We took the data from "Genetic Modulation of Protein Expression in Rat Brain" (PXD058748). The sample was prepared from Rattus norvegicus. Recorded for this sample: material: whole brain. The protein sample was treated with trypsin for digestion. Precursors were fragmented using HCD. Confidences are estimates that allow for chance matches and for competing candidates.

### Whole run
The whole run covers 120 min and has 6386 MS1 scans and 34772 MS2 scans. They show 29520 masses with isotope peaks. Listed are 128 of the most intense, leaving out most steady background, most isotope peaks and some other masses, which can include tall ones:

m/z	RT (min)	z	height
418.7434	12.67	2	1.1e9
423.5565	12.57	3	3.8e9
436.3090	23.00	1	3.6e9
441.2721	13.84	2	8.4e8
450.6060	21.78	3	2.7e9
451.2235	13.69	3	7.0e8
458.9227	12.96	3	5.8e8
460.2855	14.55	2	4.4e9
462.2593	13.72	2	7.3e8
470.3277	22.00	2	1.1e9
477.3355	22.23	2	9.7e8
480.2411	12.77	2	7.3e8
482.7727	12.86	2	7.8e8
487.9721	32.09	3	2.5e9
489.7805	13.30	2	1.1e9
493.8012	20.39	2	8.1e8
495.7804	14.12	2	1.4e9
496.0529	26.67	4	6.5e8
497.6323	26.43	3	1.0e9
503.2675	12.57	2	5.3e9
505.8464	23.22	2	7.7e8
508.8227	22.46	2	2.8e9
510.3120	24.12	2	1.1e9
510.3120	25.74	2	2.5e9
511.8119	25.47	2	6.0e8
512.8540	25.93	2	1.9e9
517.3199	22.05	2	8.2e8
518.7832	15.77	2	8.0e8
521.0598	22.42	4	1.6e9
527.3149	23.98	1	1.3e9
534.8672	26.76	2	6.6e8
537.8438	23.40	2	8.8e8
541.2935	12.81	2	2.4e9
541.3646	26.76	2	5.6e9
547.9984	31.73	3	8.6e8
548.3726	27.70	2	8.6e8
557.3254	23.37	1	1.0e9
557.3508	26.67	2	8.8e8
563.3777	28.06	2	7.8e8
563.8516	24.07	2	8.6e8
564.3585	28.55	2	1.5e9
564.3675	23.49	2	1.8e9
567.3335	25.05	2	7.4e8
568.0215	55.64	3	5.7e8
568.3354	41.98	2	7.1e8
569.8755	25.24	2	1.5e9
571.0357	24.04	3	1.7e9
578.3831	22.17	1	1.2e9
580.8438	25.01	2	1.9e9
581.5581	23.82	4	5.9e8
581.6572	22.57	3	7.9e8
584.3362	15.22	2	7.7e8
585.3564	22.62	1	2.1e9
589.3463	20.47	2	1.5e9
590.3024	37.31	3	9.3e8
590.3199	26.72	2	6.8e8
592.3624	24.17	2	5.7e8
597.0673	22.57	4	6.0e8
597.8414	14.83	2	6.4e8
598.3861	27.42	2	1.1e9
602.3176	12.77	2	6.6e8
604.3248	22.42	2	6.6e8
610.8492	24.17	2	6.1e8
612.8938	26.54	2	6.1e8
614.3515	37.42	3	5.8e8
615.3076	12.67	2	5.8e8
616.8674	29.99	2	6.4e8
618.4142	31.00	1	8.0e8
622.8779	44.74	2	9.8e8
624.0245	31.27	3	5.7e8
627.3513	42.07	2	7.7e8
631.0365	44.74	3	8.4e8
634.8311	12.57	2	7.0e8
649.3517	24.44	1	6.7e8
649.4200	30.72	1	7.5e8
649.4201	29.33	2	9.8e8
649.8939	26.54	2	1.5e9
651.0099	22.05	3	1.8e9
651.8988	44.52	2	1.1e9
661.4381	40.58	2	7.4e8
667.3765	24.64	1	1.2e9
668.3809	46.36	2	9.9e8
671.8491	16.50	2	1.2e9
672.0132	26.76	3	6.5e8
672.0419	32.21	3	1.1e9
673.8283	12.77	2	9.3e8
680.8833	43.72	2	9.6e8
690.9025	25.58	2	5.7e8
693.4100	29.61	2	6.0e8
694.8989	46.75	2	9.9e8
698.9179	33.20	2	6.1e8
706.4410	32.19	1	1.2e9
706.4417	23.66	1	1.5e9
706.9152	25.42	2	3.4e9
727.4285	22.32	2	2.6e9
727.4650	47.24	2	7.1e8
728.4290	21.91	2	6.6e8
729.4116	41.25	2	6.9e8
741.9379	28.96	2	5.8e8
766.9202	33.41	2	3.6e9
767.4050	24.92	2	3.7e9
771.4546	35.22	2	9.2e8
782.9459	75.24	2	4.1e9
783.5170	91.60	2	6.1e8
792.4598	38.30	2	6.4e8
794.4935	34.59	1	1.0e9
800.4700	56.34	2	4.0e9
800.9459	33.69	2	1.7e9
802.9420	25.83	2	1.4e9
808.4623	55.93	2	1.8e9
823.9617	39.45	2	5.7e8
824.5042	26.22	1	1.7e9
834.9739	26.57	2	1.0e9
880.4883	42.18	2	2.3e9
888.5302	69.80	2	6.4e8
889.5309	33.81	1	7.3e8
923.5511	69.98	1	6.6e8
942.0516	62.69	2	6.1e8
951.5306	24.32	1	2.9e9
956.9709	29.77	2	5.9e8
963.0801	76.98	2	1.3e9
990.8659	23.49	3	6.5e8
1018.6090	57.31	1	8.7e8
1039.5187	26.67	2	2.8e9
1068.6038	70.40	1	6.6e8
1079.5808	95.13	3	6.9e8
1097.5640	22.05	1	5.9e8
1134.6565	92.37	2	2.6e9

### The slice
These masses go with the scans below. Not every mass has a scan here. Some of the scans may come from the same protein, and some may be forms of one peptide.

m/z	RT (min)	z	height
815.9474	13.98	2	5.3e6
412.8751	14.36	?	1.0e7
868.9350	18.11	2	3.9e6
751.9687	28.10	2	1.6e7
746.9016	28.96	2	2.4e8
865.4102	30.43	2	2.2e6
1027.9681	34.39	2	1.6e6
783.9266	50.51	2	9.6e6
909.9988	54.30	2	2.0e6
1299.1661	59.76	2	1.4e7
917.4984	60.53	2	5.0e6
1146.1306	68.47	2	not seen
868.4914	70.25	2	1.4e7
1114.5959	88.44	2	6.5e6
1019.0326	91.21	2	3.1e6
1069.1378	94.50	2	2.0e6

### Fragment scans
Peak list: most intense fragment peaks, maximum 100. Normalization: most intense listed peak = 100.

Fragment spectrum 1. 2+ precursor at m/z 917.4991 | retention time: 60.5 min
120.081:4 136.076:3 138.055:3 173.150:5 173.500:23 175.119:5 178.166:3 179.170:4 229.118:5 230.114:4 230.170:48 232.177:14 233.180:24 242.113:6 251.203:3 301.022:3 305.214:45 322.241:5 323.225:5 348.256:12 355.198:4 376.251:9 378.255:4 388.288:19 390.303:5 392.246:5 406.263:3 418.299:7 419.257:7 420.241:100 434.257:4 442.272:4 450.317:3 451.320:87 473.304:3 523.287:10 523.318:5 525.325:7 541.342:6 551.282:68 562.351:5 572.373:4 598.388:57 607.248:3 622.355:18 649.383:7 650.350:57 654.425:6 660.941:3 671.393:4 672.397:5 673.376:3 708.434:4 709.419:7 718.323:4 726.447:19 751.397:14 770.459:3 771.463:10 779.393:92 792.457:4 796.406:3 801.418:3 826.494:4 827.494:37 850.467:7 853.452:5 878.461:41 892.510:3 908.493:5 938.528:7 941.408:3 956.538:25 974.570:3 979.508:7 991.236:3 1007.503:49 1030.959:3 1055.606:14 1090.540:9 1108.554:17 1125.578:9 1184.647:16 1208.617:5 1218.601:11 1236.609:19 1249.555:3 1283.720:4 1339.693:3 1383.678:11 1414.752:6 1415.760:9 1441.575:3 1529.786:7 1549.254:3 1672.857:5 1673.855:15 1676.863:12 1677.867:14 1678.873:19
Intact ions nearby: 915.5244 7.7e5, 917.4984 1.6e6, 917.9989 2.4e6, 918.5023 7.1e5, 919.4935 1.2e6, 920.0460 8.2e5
Sequences that fit:
1. [+304.2071]-DMVEVETQFK[+304.2071] (almost certain)
Source protein: Endoplasmic reticulum aminopeptidase 1 (Erap1, Q9JJ22)
Marked peaks: 451.32 y1, 598.39 y2, 726.45 y3, 827.49 y4, 956.54 y5, 1055.61 y6, 1184.65 y7, 1283.72 y8, 1414.75 y9, 420.24 b1, 551.28 b2, 650.35 b3, 779.39 b4, 878.46 b5, 1007.50 b6, 1108.55 b7, 1236.61 b8, 1383.68 b9, 708.43 y3-H2O, 709.42 y3-NH3, 938.53 y5-H2O, 1090.54 b7-H2O, 1218.60 b8-H2O, 392.25 a1, 523.29 a2, 622.36 a3, 751.40 a4, 850.47 a5, 979.51 a6, 1208.62 a8, 908.49 p-H2O++, 229.12 internal-VE, 230.11 internal-TQ, 120.08 immonium F, 305.21 cleaved tag, 1415.76 y9 isotope

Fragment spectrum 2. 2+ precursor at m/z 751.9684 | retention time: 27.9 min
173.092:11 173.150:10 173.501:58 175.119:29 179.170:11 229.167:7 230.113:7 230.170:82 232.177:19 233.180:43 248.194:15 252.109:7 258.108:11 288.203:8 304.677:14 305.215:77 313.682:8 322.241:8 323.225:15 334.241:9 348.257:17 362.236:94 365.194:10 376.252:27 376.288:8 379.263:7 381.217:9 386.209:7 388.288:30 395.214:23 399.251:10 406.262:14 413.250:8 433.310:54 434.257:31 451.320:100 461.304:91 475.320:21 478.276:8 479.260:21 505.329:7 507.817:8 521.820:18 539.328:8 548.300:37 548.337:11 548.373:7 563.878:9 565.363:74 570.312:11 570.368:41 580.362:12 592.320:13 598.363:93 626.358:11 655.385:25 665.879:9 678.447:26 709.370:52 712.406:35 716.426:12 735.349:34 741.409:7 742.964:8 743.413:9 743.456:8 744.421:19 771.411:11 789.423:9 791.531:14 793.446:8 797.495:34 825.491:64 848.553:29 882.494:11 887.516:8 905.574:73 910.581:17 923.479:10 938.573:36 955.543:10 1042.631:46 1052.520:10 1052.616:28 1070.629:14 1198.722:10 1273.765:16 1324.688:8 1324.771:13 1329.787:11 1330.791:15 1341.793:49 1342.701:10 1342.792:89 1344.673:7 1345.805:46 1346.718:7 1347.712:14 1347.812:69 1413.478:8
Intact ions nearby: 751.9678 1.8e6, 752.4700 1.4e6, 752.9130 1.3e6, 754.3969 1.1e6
Sequences that fit:
1. [+304.2071]-GVHGGLINK[+304.2071] (more likely than not)
2. [+304.2071]-GVHGGILNK[+304.2071] (less likely)
Mass alone cannot separate the I and L versions.
Source protein: Profilin-1 (Pfn1, P62963) (or a close relative)
Marked peaks, taking the likeliest candidate: 451.32 y1, 565.36 y2, 678.45 y3, 791.53 y4, 848.55 y5, 905.57 y6, 1042.63 y7, 521.82 y7++, 362.24 b1, 461.30 b2, 598.36 b3, 655.39 b4, 712.41 b5, 825.49 b6, 413.25 b6++, 938.57 b7, 1052.62 b8, 548.34 y2-NH3, 334.24 a1, 433.31 a2, 570.37 a3, 797.50 a6, 910.58 a7, 742.96 p-H2O++, 743.46 p-NH3++, 252.11 internal-HGG, 365.19 internal-HGGL, 305.22 cleaved tag

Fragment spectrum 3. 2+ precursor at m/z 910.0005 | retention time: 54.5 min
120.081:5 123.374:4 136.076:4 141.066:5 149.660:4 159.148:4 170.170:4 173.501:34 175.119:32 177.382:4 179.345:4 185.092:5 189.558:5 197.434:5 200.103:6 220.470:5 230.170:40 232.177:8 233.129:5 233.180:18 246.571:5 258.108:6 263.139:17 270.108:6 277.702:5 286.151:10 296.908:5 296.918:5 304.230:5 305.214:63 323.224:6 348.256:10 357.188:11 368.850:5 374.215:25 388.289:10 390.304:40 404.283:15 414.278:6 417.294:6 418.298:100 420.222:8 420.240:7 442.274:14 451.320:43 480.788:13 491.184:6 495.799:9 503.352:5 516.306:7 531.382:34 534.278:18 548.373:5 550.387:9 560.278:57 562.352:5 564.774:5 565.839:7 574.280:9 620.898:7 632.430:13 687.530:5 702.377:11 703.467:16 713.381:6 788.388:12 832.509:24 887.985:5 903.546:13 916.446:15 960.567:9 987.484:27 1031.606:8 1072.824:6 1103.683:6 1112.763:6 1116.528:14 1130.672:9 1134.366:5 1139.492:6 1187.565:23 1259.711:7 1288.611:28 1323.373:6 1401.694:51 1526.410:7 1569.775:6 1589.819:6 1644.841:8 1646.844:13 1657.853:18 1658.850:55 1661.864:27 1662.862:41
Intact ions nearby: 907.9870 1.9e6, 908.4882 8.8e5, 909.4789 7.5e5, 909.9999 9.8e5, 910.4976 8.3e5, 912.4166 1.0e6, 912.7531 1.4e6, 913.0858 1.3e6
Sequences that fit:
1. [+304.2071]-ILTAEAGAVEGEAQR (almost certain)
Source protein: Cc1-3 (Tctn2, Q7TP16)
Marked peaks: 175.12 y1, 374.22 y3, 560.28 y5, 788.39 y7, 916.45 y9, 987.48 y10, 1116.53 y11, 1187.57 y12, 1288.61 y13, 1401.69 y14, 418.30 b1, 531.38 b2, 632.43 b3, 703.47 b4, 832.51 b5, 903.55 b6, 960.57 b7, 1031.61 b8, 1130.67 b9, 1259.71 b10, 286.15 y2-NH3, 357.19 y3-NH3, 390.30 a1, 200.10 internal-AQ, 258.11 internal-EAG, 305.21 cleaved tag

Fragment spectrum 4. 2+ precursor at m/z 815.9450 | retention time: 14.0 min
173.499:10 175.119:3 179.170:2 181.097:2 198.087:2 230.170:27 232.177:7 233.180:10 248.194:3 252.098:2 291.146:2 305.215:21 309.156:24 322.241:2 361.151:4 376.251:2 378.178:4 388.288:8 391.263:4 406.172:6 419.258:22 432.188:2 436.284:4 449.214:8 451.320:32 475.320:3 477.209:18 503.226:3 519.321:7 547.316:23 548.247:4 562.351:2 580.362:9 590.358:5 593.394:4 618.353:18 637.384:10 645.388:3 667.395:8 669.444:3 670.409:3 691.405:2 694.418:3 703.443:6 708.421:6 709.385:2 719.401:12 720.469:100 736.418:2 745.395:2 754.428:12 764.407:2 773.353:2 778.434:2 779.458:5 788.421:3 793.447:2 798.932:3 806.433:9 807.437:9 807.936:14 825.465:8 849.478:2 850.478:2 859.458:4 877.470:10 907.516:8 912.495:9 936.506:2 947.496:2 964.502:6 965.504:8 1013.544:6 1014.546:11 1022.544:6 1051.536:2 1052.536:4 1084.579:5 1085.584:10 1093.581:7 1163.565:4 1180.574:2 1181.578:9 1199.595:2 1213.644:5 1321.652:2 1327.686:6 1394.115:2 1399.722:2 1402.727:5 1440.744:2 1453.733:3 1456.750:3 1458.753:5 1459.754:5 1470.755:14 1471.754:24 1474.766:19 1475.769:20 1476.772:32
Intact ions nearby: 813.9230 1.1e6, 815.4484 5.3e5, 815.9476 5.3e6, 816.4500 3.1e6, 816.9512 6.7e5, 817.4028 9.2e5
Sequences that fit:
1. [+304.2071]-NQATSASSEK[+304.2071] (almost certain)
Source protein: Centrosomal protein 170 (Cep170, A0A0G2K315)
Marked peaks: 451.32 y1, 580.36 y2, 667.40 y3, 754.43 y4, 825.47 y5, 912.50 y6, 1013.54 y7, 1084.58 y8, 419.26 b1, 547.32 b2, 618.35 b3, 719.40 b4, 806.43 b5, 877.47 b6, 964.50 b7, 1051.54 b8, 1180.57 b9, 562.35 y2-H2O, 736.42 y4-H2O, 788.42 b5-H2O, 859.46 b6-H2O, 391.26 a1, 519.32 a2, 590.36 a3, 691.41 a4, 778.43 a5, 849.48 a6, 936.51 a7, 807.44 p-NH3++, 305.22 cleaved tag, 807.94 p-NH3++ isotope, 850.48 a6 isotope

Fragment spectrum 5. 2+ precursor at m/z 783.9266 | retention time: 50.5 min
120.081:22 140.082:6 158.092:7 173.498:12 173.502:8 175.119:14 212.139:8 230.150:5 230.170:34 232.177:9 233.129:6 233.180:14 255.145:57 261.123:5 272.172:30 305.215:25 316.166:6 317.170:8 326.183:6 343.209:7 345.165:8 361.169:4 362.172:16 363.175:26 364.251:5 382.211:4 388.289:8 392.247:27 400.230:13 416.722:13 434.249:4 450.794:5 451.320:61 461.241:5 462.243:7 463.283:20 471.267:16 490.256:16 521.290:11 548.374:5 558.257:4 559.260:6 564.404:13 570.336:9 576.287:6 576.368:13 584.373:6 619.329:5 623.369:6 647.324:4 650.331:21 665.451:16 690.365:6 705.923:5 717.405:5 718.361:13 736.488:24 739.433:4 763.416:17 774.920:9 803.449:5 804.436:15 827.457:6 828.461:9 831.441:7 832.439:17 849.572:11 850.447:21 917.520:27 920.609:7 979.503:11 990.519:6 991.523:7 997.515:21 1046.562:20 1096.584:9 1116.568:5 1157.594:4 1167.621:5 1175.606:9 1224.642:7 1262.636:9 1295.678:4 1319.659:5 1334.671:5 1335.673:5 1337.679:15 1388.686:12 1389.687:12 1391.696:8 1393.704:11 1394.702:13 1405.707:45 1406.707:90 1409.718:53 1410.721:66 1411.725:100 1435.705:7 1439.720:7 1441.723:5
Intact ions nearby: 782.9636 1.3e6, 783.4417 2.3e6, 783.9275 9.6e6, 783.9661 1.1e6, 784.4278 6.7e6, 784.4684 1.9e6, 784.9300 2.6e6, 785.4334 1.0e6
Sequences that fit:
1. [+304.2071]-SEELSFVAGAPR (almost certain)
Source protein: Integrin alpha-7 (Itga7, Q63258)
Marked peaks: 175.12 y1, 272.17 y2, 343.21 y3, 400.23 y4, 471.27 y5, 570.34 y6, 717.41 y7, 804.44 y8, 917.52 y9, 1046.56 y10, 1175.61 y11, 392.25 b1, 521.29 b2, 650.33 b3, 763.42 b4, 850.45 b5, 997.52 b6, 1096.58 b7, 1167.62 b8, 1224.64 b9, 1295.68 b10, 158.09 y1-NH3, 255.15 y2-NH3, 326.18 y3-NH3, 1157.59 y11-H2O, 832.44 b5-H2O, 979.50 b6-H2O, 364.25 a1, 774.92 p-H2O++, 120.08 immonium F, 305.22 cleaved tag
Further peaks fit a co-eluting peptide: [+304.2071]-SAIYGFGDK[+304.2071], 2+, precursor 783.44. Ions: 451.32 y1, 463.28 b2, 576.37 b3, 623.37 y3, 739.43 b4, 827.46 y5, 990.52 y6

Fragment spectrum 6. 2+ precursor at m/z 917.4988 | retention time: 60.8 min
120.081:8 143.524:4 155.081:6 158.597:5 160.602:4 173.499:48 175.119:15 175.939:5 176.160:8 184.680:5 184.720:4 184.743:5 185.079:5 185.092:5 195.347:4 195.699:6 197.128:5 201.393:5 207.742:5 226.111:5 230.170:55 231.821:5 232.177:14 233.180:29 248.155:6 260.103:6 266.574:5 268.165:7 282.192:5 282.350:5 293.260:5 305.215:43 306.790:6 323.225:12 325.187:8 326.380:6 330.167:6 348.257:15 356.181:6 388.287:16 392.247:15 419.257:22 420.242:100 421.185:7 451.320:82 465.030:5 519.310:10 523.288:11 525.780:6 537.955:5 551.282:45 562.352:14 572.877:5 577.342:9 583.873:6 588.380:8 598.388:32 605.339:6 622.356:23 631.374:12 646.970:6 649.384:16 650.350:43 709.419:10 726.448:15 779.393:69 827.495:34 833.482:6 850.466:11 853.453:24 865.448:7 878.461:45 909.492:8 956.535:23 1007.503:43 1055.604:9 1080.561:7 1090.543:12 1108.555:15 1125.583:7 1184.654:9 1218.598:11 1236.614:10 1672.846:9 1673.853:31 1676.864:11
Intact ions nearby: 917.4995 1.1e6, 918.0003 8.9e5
The same precursor as scan 1 and at about the same time. The peaks in common include scan 1's b8, y1, y2, y3, y4, y5, y6 and y7.
Sequences that fit:
1. [+304.2071]-DMVEVETQFK[+304.2071] (almost certain)
Source protein: Endoplasmic reticulum aminopeptidase 1 (Erap1, Q9JJ22)
Marked peaks: 451.32 y1, 598.39 y2, 726.45 y3, 827.50 y4, 956.54 y5, 1055.60 y6, 1184.65 y7, 420.24 b1, 551.28 b2, 650.35 b3, 779.39 b4, 878.46 b5, 1007.50 b6, 1108.56 b7, 1236.61 b8, 709.42 y3-NH3, 1090.54 b7-H2O, 1218.60 b8-H2O, 392.25 a1, 523.29 a2, 622.36 a3, 850.47 a5, 1080.56 a7, 330.17 internal-VET, 120.08 immonium F, 305.22 cleaved tag

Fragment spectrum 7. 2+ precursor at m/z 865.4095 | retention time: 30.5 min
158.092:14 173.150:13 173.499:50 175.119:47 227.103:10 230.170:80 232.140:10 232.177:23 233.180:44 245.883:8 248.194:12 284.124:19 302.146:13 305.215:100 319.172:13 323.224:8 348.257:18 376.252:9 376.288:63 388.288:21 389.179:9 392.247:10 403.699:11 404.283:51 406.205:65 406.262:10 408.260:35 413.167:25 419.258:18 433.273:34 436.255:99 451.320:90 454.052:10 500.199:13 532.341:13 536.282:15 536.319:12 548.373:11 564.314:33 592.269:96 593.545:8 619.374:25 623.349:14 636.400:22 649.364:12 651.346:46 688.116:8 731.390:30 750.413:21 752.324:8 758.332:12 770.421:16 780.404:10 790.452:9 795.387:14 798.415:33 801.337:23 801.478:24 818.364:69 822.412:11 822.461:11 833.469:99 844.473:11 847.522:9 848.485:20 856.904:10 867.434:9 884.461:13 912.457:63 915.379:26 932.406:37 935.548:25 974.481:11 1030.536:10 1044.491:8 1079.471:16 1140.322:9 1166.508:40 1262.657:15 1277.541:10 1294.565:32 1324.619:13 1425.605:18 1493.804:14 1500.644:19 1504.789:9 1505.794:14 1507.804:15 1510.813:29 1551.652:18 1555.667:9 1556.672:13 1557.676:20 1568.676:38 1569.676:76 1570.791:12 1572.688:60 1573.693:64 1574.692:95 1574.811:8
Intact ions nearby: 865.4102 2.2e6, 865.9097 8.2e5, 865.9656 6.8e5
Sequences that fit:
1. [+304.2071]-MQSFNPEGESSGR (almost certain)
Source protein: DNA-directed RNA polymerase II subunit GRINL1A (Polr2m, Q91XQ4)
Marked peaks: 175.12 y1, 232.14 y2, 319.17 y3, 406.21 y4, 592.27 y6, 818.36 y8, 932.41 y9, 1079.47 y10, 1166.51 y11, 1294.57 y12, 436.26 b1, 564.31 b2, 651.35 b3, 798.42 b4, 912.46 b5, 1324.62 b9, 158.09 y1-NH3, 302.15 y3-NH3, 389.18 y4-NH3, 801.34 y8-NH3, 915.38 y9-NH3, 1277.54 y12-NH3, 780.40 b4-H2O, 408.26 a1, 536.32 a2, 623.35 a3, 770.42 a4, 884.46 a5, 856.90 p-NH3++, 284.12 internal-PEG, 413.17 internal-PEGE, 500.20 internal-PEGES, 305.22 cleaved tag

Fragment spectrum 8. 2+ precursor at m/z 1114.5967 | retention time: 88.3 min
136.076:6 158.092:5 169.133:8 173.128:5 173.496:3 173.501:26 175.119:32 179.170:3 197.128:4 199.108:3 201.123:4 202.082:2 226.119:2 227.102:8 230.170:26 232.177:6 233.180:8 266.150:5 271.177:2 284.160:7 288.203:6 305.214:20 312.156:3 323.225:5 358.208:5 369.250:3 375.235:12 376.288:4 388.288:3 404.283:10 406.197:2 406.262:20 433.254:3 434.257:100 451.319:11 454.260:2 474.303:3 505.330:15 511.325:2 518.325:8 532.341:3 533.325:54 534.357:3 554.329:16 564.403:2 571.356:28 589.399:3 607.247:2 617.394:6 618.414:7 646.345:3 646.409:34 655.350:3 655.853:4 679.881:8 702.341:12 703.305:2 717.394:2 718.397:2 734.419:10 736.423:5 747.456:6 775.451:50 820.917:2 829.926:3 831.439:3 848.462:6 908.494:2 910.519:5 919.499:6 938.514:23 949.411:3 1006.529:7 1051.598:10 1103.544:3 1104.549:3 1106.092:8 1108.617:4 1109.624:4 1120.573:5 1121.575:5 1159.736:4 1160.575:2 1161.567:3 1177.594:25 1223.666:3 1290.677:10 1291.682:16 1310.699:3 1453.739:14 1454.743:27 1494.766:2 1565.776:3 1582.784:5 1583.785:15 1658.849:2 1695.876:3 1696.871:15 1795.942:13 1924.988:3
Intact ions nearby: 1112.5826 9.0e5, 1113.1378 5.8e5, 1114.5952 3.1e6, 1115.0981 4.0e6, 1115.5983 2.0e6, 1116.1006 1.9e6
Sequences that fit:
1. [+304.2071]-EVLEYLGNSANYPVSIR (almost certain)
Source protein: Trafficking protein particle complex subunit (Trappc4, A0A0G2JSL2)
Marked peaks: 175.12 y1, 288.20 y2, 375.24 y3, 474.30 y4, 571.36 y5, 734.42 y6, 848.46 y7, 919.50 y8, 1006.53 y9, 1120.57 y10, 1177.59 y11, 1290.68 y12, 1453.74 y13, 1582.78 y14, 1695.88 y15, 434.26 b1, 533.33 b2, 646.41 b3, 775.45 b4, 938.51 b5, 1051.60 b6, 1108.62 b7, 1494.77 b11, 158.09 y1-NH3, 271.18 y2-NH3, 358.21 y3-NH3, 554.33 y5-NH3, 717.39 y6-NH3, 831.44 y7-NH3, 1103.54 y10-NH3, 1160.58 y11-NH3, 1291.68 b9-H2O, 406.26 a1, 505.33 a2, 618.41 a3, 747.46 a4, 910.52 a5, 1106.09 p-NH3++, 169.13 internal-PV-CO, 173.13 internal-SI-CO, 197.13 internal-PV, 201.12 internal-SI, 202.08 internal-NS, 266.15 internal-PVS-H2O, 284.16 internal-PVS, 406.20 internal-LEY, 136.08 immonium Y, 305.21 cleaved tag, 1104.55 y10-NH3 isotope, 1109.62 b7 isotope, 1121.58 y10 isotope

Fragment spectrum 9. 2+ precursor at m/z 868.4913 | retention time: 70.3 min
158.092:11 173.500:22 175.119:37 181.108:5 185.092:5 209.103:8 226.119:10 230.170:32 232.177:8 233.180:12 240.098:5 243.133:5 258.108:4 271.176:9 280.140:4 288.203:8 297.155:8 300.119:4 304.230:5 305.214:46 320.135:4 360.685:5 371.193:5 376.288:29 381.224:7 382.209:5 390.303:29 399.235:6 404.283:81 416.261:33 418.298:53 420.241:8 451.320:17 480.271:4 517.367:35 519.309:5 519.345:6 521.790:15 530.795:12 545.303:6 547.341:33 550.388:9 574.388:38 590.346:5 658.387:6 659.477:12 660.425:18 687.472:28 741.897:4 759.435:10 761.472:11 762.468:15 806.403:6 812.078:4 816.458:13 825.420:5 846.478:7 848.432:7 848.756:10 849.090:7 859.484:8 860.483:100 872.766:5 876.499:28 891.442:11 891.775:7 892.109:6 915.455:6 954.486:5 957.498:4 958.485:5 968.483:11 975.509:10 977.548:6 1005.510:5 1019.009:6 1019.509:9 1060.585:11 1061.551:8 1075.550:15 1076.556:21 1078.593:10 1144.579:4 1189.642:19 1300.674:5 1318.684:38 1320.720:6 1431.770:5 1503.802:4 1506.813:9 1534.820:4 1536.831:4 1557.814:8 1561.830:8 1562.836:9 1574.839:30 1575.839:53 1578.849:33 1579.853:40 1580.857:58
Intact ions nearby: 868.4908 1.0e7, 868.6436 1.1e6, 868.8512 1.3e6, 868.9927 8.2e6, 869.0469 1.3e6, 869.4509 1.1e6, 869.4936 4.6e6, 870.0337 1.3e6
Sequences that fit:
1. [+304.2071]-IELTDTTLEQIR (almost certain)
Source protein: Transmembrane protein 132A (Tmem132a, Q80WF4)
Marked peaks: 175.12 y1, 288.20 y2, 416.26 y3, 545.30 y4, 658.39 y5, 759.44 y6, 860.48 y7, 975.51 y8, 1076.56 y9, 1189.64 y10, 1318.68 y11, 418.30 b1, 547.34 b2, 660.43 b3, 761.47 b4, 876.50 b5, 977.55 b6, 1078.59 b7, 1320.72 b9, 158.09 y1-NH3, 271.18 y2-NH3, 399.24 y3-NH3, 957.50 y8-H2O, 958.49 y8-NH3, 1300.67 y11-H2O, 1060.59 b7-H2O, 390.30 a1, 519.35 a2, 859.48 p-H2O++, 371.19 internal-LEQ, 305.21 cleaved tag

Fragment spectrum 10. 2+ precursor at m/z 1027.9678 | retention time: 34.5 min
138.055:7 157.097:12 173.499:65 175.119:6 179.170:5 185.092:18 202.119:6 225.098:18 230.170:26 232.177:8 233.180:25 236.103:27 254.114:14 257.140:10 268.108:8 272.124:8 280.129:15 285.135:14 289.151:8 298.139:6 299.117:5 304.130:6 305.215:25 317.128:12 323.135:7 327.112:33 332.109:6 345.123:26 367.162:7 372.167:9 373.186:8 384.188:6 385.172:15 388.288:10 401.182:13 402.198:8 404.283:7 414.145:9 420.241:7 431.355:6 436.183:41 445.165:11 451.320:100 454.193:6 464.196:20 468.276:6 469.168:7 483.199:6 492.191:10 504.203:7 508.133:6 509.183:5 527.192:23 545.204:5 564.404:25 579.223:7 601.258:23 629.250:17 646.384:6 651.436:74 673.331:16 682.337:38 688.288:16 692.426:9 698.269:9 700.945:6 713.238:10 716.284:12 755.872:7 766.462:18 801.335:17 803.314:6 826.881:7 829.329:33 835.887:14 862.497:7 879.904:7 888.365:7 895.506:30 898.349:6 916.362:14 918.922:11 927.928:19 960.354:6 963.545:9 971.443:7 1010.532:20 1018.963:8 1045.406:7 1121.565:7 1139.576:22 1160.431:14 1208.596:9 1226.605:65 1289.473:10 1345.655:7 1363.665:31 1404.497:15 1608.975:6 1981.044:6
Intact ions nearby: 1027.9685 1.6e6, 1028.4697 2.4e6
Sequences that fit:
1. [+42.0106]-ASPSC[+57.0215]FHSEDEDSLK[+304.2071] (almost certain)
Source protein: cAMP-dependent protein kinase type I-beta regulatory subunit (Prkar1b, P81377)
Marked peaks: 451.32 y1, 564.40 y2, 651.44 y3, 766.46 y4, 895.51 y5, 1010.53 y6, 1139.58 y7, 1226.61 y8, 1363.67 y9, 682.34 y9++, 755.87 y10++, 835.89 y11++, 927.93 y13++, 971.44 y14++, 298.14 b3, 385.17 b4, 545.20 b5, 829.33 b7, 916.36 b8, 1045.41 b9, 1160.43 b10, 1289.47 b11, 1404.50 b12, 1121.57 y7-H2O, 1208.60 y8-H2O, 1345.66 y9-H2O, 673.33 y9-H2O++, 826.88 y11-H2O++, 918.92 y13-H2O++, 280.13 b3-H2O, 367.16 b4-H2O, 527.19 b5-H2O, 898.35 b8-H2O, 801.34 a7, 888.37 a8, 1018.96 p-H2O++, 157.10 internal-SP-CO, 185.09 internal-SP, 225.10 internal-HS, 254.11 internal-SPS-H2O, 257.14 internal-FH-CO, 272.12 internal-SPS, 285.14 internal-FH, 327.11 internal-PSC[+57.0215]-H2O, 332.11 internal-SED, 345.12 internal-PSC[+57.0215], 372.17 internal-FHS, 445.17 internal-C[+57.0215]FH, 469.17 internal-HSED, 492.19 internal-PSC[+57.0215]F, 629.25 internal-PSC[+57.0215]FH, 716.28 internal-PSC[+57.0215]FHS, 305.22 cleaved tag

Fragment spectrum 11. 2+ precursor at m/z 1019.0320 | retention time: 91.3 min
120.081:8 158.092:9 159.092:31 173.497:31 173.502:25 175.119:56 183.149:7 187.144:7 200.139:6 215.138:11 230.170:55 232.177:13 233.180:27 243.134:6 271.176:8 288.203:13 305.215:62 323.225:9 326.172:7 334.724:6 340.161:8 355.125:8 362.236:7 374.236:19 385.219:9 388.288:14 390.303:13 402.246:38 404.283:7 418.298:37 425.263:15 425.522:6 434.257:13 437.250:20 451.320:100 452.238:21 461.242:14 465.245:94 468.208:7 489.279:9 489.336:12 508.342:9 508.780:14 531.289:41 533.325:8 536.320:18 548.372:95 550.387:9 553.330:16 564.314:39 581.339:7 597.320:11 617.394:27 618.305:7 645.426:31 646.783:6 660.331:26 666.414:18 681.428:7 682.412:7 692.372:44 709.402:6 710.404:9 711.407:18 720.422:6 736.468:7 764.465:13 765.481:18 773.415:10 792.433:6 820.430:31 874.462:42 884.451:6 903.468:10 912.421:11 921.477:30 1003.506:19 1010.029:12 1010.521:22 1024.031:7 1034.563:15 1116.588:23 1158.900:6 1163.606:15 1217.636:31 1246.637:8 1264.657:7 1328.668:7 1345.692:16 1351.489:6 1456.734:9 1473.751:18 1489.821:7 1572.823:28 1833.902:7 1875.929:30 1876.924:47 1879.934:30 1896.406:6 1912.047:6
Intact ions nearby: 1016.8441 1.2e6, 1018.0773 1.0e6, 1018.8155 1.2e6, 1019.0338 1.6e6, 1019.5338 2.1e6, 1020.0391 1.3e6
Sequences that fit:
1. [+304.2071]-C[+57.0215]VQQTIETIEENIR (almost certain)
Source protein: Endoplasmic reticulum aminopeptidase 1 (Erap1, Q9JJ22)
Marked peaks: 175.12 y1, 288.20 y2, 402.25 y3, 531.29 y4, 660.33 y5, 773.42 y6, 874.46 y7, 1003.51 y8, 1116.59 y9, 1217.64 y10, 1345.69 y11, 1473.75 y12, 1572.82 y13, 465.25 b1, 564.31 b2, 692.37 b3, 820.43 b4, 921.48 b5, 1034.56 b6, 1163.61 b7, 1264.66 b8, 158.09 y1-NH3, 271.18 y2-NH3, 385.22 y3-NH3, 1328.67 y11-NH3, 1456.73 y12-NH3, 903.47 b5-H2O, 1246.64 b8-H2O, 437.25 a1, 536.32 a2, 792.43 a4, 1010.03 p-H2O++, 1010.52 p-NH3++, 187.14 internal-TI-CO, 215.14 internal-TI, 243.13 internal-IE, 305.22 cleaved tag

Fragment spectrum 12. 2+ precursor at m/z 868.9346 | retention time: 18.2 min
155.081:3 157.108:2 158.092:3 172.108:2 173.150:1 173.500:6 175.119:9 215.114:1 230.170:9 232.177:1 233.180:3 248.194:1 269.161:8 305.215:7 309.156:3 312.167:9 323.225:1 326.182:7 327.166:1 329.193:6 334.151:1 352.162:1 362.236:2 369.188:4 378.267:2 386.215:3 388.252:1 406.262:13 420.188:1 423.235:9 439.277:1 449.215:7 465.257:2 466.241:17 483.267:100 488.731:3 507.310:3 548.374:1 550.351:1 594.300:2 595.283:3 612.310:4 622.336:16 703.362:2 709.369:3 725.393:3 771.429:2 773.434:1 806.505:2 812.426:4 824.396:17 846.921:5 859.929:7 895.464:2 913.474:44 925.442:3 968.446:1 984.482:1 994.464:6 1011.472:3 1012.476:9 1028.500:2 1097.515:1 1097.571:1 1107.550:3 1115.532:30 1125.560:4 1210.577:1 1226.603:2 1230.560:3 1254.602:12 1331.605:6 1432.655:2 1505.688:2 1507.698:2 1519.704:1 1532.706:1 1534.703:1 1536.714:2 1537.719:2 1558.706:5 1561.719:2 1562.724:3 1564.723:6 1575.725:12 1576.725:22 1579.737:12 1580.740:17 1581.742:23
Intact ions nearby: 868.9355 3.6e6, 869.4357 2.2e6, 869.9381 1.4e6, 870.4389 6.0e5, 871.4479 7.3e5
Sequences that fit:
1. [+304.2071]-TTDSDTSIEPGPGR (almost certain)
Source protein: Histamine H1 receptor (Hrh1, P31390)
Marked peaks: 175.12 y1, 329.19 y3, 386.22 y4, 483.27 y5, 612.31 y6, 725.39 y7, 812.43 y8, 913.47 y9, 1028.50 y10, 1115.53 y11, 1230.56 y12, 1331.61 y13, 406.26 b1, 507.31 b2, 622.34 b3, 709.37 b4, 824.40 b5, 925.44 b6, 1012.48 b7, 1125.56 b8, 1254.60 b9, 157.11 y1-H2O, 158.09 y1-NH3, 215.11 y2-NH3, 312.17 y3-NH3, 369.19 y4-NH3, 466.24 y5-NH3, 594.30 y6-H2O, 595.28 y6-NH3, 895.46 y9-H2O, 1011.47 y10-NH3, 1097.52 y11-H2O, 994.46 b7-H2O, 1107.55 b8-H2O, 378.27 a1, 984.48 a7, 1097.57 a8, 1226.60 a9, 859.93 p-H2O++, 155.08 internal-PG, 309.16 internal-PGPG, 305.22 cleaved tag

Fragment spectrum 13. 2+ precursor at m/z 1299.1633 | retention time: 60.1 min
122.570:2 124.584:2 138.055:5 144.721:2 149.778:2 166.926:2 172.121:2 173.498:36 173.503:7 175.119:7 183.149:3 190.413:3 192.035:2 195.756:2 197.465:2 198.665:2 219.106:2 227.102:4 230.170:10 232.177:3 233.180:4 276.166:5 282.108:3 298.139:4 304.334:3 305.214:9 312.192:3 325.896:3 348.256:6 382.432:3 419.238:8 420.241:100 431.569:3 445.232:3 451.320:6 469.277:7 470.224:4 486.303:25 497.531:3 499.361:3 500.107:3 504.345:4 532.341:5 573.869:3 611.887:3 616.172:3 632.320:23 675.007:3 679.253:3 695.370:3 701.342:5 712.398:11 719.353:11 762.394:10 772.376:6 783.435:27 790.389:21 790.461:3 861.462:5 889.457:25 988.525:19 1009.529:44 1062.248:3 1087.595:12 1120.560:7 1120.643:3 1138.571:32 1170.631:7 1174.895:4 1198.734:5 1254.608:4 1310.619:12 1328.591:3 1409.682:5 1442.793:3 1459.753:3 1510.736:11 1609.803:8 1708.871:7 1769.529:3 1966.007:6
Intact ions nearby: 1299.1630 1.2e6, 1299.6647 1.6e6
Sequences that fit:
1. [+304.2071]-DPDSAVVVTVGDEPEAPEPITR (almost certain)
Source protein: Syntaphilin (Snph, B5DF41)
Marked peaks: 175.12 y1, 276.17 y2, 486.30 y4, 712.40 y6, 783.44 y7, 1009.53 y9, 1138.57 y10, 1310.62 y12, 1409.68 y13, 1510.74 y14, 1609.80 y15, 1708.87 y16, 1966.01 y19, 420.24 b1, 632.32 b3, 719.35 b4, 790.39 b5, 889.46 b6, 988.53 b7, 1087.60 b8, 1459.75 b12, 469.28 y4-NH3, 695.37 y6-NH3, 1120.56 y10-H2O, 701.34 b4-H2O, 772.38 b5-H2O, 1170.63 b9-H2O, 762.39 a5, 861.46 a6, 227.10 internal-EP, 298.14 internal-PEA, 312.19 internal-PIT, 470.22 internal-PDSAV, 305.21 cleaved tag

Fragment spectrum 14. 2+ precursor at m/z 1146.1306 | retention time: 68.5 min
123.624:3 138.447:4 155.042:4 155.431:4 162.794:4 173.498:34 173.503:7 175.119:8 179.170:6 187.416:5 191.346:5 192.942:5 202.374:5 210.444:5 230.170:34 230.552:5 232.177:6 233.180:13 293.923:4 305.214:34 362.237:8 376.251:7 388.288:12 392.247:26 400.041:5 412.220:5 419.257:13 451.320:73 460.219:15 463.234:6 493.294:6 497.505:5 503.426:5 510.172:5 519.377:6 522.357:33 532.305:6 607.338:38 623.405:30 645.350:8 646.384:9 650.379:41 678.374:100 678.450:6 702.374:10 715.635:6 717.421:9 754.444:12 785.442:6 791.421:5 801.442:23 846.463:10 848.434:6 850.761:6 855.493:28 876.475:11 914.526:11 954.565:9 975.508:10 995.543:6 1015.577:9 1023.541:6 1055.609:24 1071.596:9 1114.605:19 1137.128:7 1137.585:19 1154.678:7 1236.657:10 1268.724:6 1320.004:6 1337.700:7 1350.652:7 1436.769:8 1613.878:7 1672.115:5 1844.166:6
Sequences that fit:
1. [+304.2071]-STGGAPTFNVTVTMTAK[+304.2071] (almost certain)
Source protein: Profilin-1 (Pfn1, P62963)
Marked peaks: 451.32 y1, 522.36 y2, 623.41 y3, 754.44 y4, 855.49 y5, 954.57 y6, 1055.61 y7, 1154.68 y8, 1268.72 y9, 1613.88 y12, 392.25 b1, 493.29 b2, 607.34 b4, 678.37 b5, 876.48 b7, 1023.54 b8, 1137.59 b9, 1236.66 b10, 1337.70 b11, 1436.77 b12, 532.31 b3-H2O, 650.38 a5, 995.54 a8, 1137.13 p-H2O++, 460.22 internal-PTFN, 305.21 cleaved tag

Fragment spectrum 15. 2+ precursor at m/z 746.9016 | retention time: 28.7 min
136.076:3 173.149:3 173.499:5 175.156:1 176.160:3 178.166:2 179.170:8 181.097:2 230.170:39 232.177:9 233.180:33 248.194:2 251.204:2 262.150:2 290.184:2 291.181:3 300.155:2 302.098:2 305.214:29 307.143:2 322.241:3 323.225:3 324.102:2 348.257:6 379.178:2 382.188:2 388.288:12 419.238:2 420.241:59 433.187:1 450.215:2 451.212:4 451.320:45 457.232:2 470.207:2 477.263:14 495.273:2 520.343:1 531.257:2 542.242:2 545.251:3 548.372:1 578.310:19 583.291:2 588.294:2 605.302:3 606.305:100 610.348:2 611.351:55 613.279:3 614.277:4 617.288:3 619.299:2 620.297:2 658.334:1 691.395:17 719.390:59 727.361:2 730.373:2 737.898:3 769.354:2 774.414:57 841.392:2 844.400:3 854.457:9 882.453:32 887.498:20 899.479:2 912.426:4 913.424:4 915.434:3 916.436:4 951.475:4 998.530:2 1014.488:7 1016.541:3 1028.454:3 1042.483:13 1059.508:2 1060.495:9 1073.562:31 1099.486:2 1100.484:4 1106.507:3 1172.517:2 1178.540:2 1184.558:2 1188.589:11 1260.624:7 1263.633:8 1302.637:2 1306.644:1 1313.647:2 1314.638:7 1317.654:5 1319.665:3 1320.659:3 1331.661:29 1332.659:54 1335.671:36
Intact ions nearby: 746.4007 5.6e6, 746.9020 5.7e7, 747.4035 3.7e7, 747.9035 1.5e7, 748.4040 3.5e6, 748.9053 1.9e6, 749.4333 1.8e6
Sequences that fit:
1. [+304.2071]-DGEIYC[+57.0215]K[+304.2071] (about even)
2. [+304.2071]-DGELYC[+57.0215]K[+304.2071] (about even)
Mass alone cannot separate the I and L versions.
Source protein: Cysteine and glycine-rich protein 1 (Csrp1, P47875) (or a close relative)
Marked peaks, taking the likeliest candidate: 451.32 y1, 611.35 y2, 774.41 y3, 887.50 y4, 1016.54 y5, 1073.56 y6, 420.24 b1, 477.26 b2, 606.31 b3, 719.39 b4, 882.45 b5, 1042.48 b6, 998.53 y5-H2O, 588.29 b3-H2O, 578.31 a3, 691.40 a4, 854.46 a5, 1014.49 a6, 737.90 p-H2O++, 300.16 internal-GEI, 324.10 internal-YC[+57.0215], 136.08 immonium Y, 305.21 cleaved tag

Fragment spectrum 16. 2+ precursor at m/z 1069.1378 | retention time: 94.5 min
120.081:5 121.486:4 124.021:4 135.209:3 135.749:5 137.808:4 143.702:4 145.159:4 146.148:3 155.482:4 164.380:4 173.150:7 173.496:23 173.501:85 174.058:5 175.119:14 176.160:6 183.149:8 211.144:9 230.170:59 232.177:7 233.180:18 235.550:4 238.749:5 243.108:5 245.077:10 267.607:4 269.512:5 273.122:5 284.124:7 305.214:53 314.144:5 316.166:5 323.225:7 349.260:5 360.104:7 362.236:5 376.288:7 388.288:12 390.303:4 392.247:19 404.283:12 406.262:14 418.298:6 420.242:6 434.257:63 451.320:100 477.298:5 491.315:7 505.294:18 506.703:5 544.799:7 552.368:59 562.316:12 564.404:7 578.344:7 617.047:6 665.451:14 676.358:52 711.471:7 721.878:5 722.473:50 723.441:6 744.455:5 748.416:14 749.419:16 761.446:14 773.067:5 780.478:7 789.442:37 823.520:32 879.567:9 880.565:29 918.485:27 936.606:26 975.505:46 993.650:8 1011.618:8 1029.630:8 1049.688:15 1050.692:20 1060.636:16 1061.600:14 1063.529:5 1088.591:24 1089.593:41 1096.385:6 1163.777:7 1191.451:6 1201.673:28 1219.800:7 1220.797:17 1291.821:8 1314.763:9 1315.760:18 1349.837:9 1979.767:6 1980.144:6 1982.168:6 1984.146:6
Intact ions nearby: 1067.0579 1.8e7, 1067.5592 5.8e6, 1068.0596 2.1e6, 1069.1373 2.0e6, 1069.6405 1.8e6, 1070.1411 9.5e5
Sequences that fit:
1. [+304.2071]-EAGNLEGILLTGLTK[+304.2071] (almost certain)
Source protein: Meiosis regulator for oocyte development (Mios, D3Z9C0)
Marked peaks: 451.32 y1, 552.37 y2, 665.45 y3, 722.47 y4, 823.52 y5, 936.61 y6, 1049.69 y7, 1219.80 y9, 434.26 b1, 505.29 b2, 562.32 b3, 676.36 b4, 789.44 b5, 918.49 b6, 975.51 b7, 1088.59 b8, 1201.67 b9, 1314.76 b10, 406.26 a1, 477.30 a2, 761.45 a5, 243.11 internal-AGN, 305.21 cleaved tag

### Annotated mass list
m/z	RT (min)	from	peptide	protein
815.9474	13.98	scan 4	[+304.2071]-NQATSASSEK[+304.2071]	Cep170
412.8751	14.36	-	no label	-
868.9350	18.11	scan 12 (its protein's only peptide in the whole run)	[+304.2071]-TTDSDTSIEPGPGR	Hrh1 (rests on one peptide)
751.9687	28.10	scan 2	[+304.2071]-GVHGGLINK[+304.2071] (I or L uncertain)	Pfn1 (or a close relative)
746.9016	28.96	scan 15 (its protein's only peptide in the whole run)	[+304.2071]-DGEIYC[+57.0215]K[+304.2071] (I or L uncertain)	Csrp1 (or a close relative) (rests on one peptide)
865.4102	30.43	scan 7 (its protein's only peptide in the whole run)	[+304.2071]-MQSFNPEGESSGR	Polr2m (rests on one peptide)
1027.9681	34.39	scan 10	[+42.0106]-ASPSC[+57.0215]FHSEDEDSLK[+304.2071]	Prkar1b
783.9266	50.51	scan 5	[+304.2071]-SEELSFVAGAPR	Itga7
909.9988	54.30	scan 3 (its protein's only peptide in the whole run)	[+304.2071]-ILTAEAGAVEGEAQR	Tctn2 (rests on one peptide)
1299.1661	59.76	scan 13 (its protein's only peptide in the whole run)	[+304.2071]-DPDSAVVVTVGDEPEAPEPITR	Snph (rests on one peptide)
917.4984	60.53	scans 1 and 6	[+304.2071]-DMVEVETQFK[+304.2071]	Erap1
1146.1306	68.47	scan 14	[+304.2071]-STGGAPTFNVTVTMTAK[+304.2071]	Pfn1
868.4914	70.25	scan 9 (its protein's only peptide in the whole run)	[+304.2071]-IELTDTTLEQIR	Tmem132a (rests on one peptide)
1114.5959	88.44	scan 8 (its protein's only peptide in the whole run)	[+304.2071]-EVLEYLGNSANYPVSIR	Trappc4 (rests on one peptide)
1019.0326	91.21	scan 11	[+304.2071]-C[+57.0215]VQQTIETIEENIR	Erap1
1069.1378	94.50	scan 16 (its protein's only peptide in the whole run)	[+304.2071]-EAGNLEGILLTGLTK[+304.2071]	Mios (rests on one peptide)

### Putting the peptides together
- Scans 1, 6 and 11: 2 peptides of Endoplasmic reticulum aminopeptidase 1 (Erap1, Q9JJ22). These scans cover residues 680-689 and 896-909 of its 930 residues.
- Scans 2 and 14: 2 peptides of Profilin-1 (Pfn1, P62963). These scans cover residues 92-108 and 118-126 of its 140 residues. 1 of the peptides could also come from a close relative.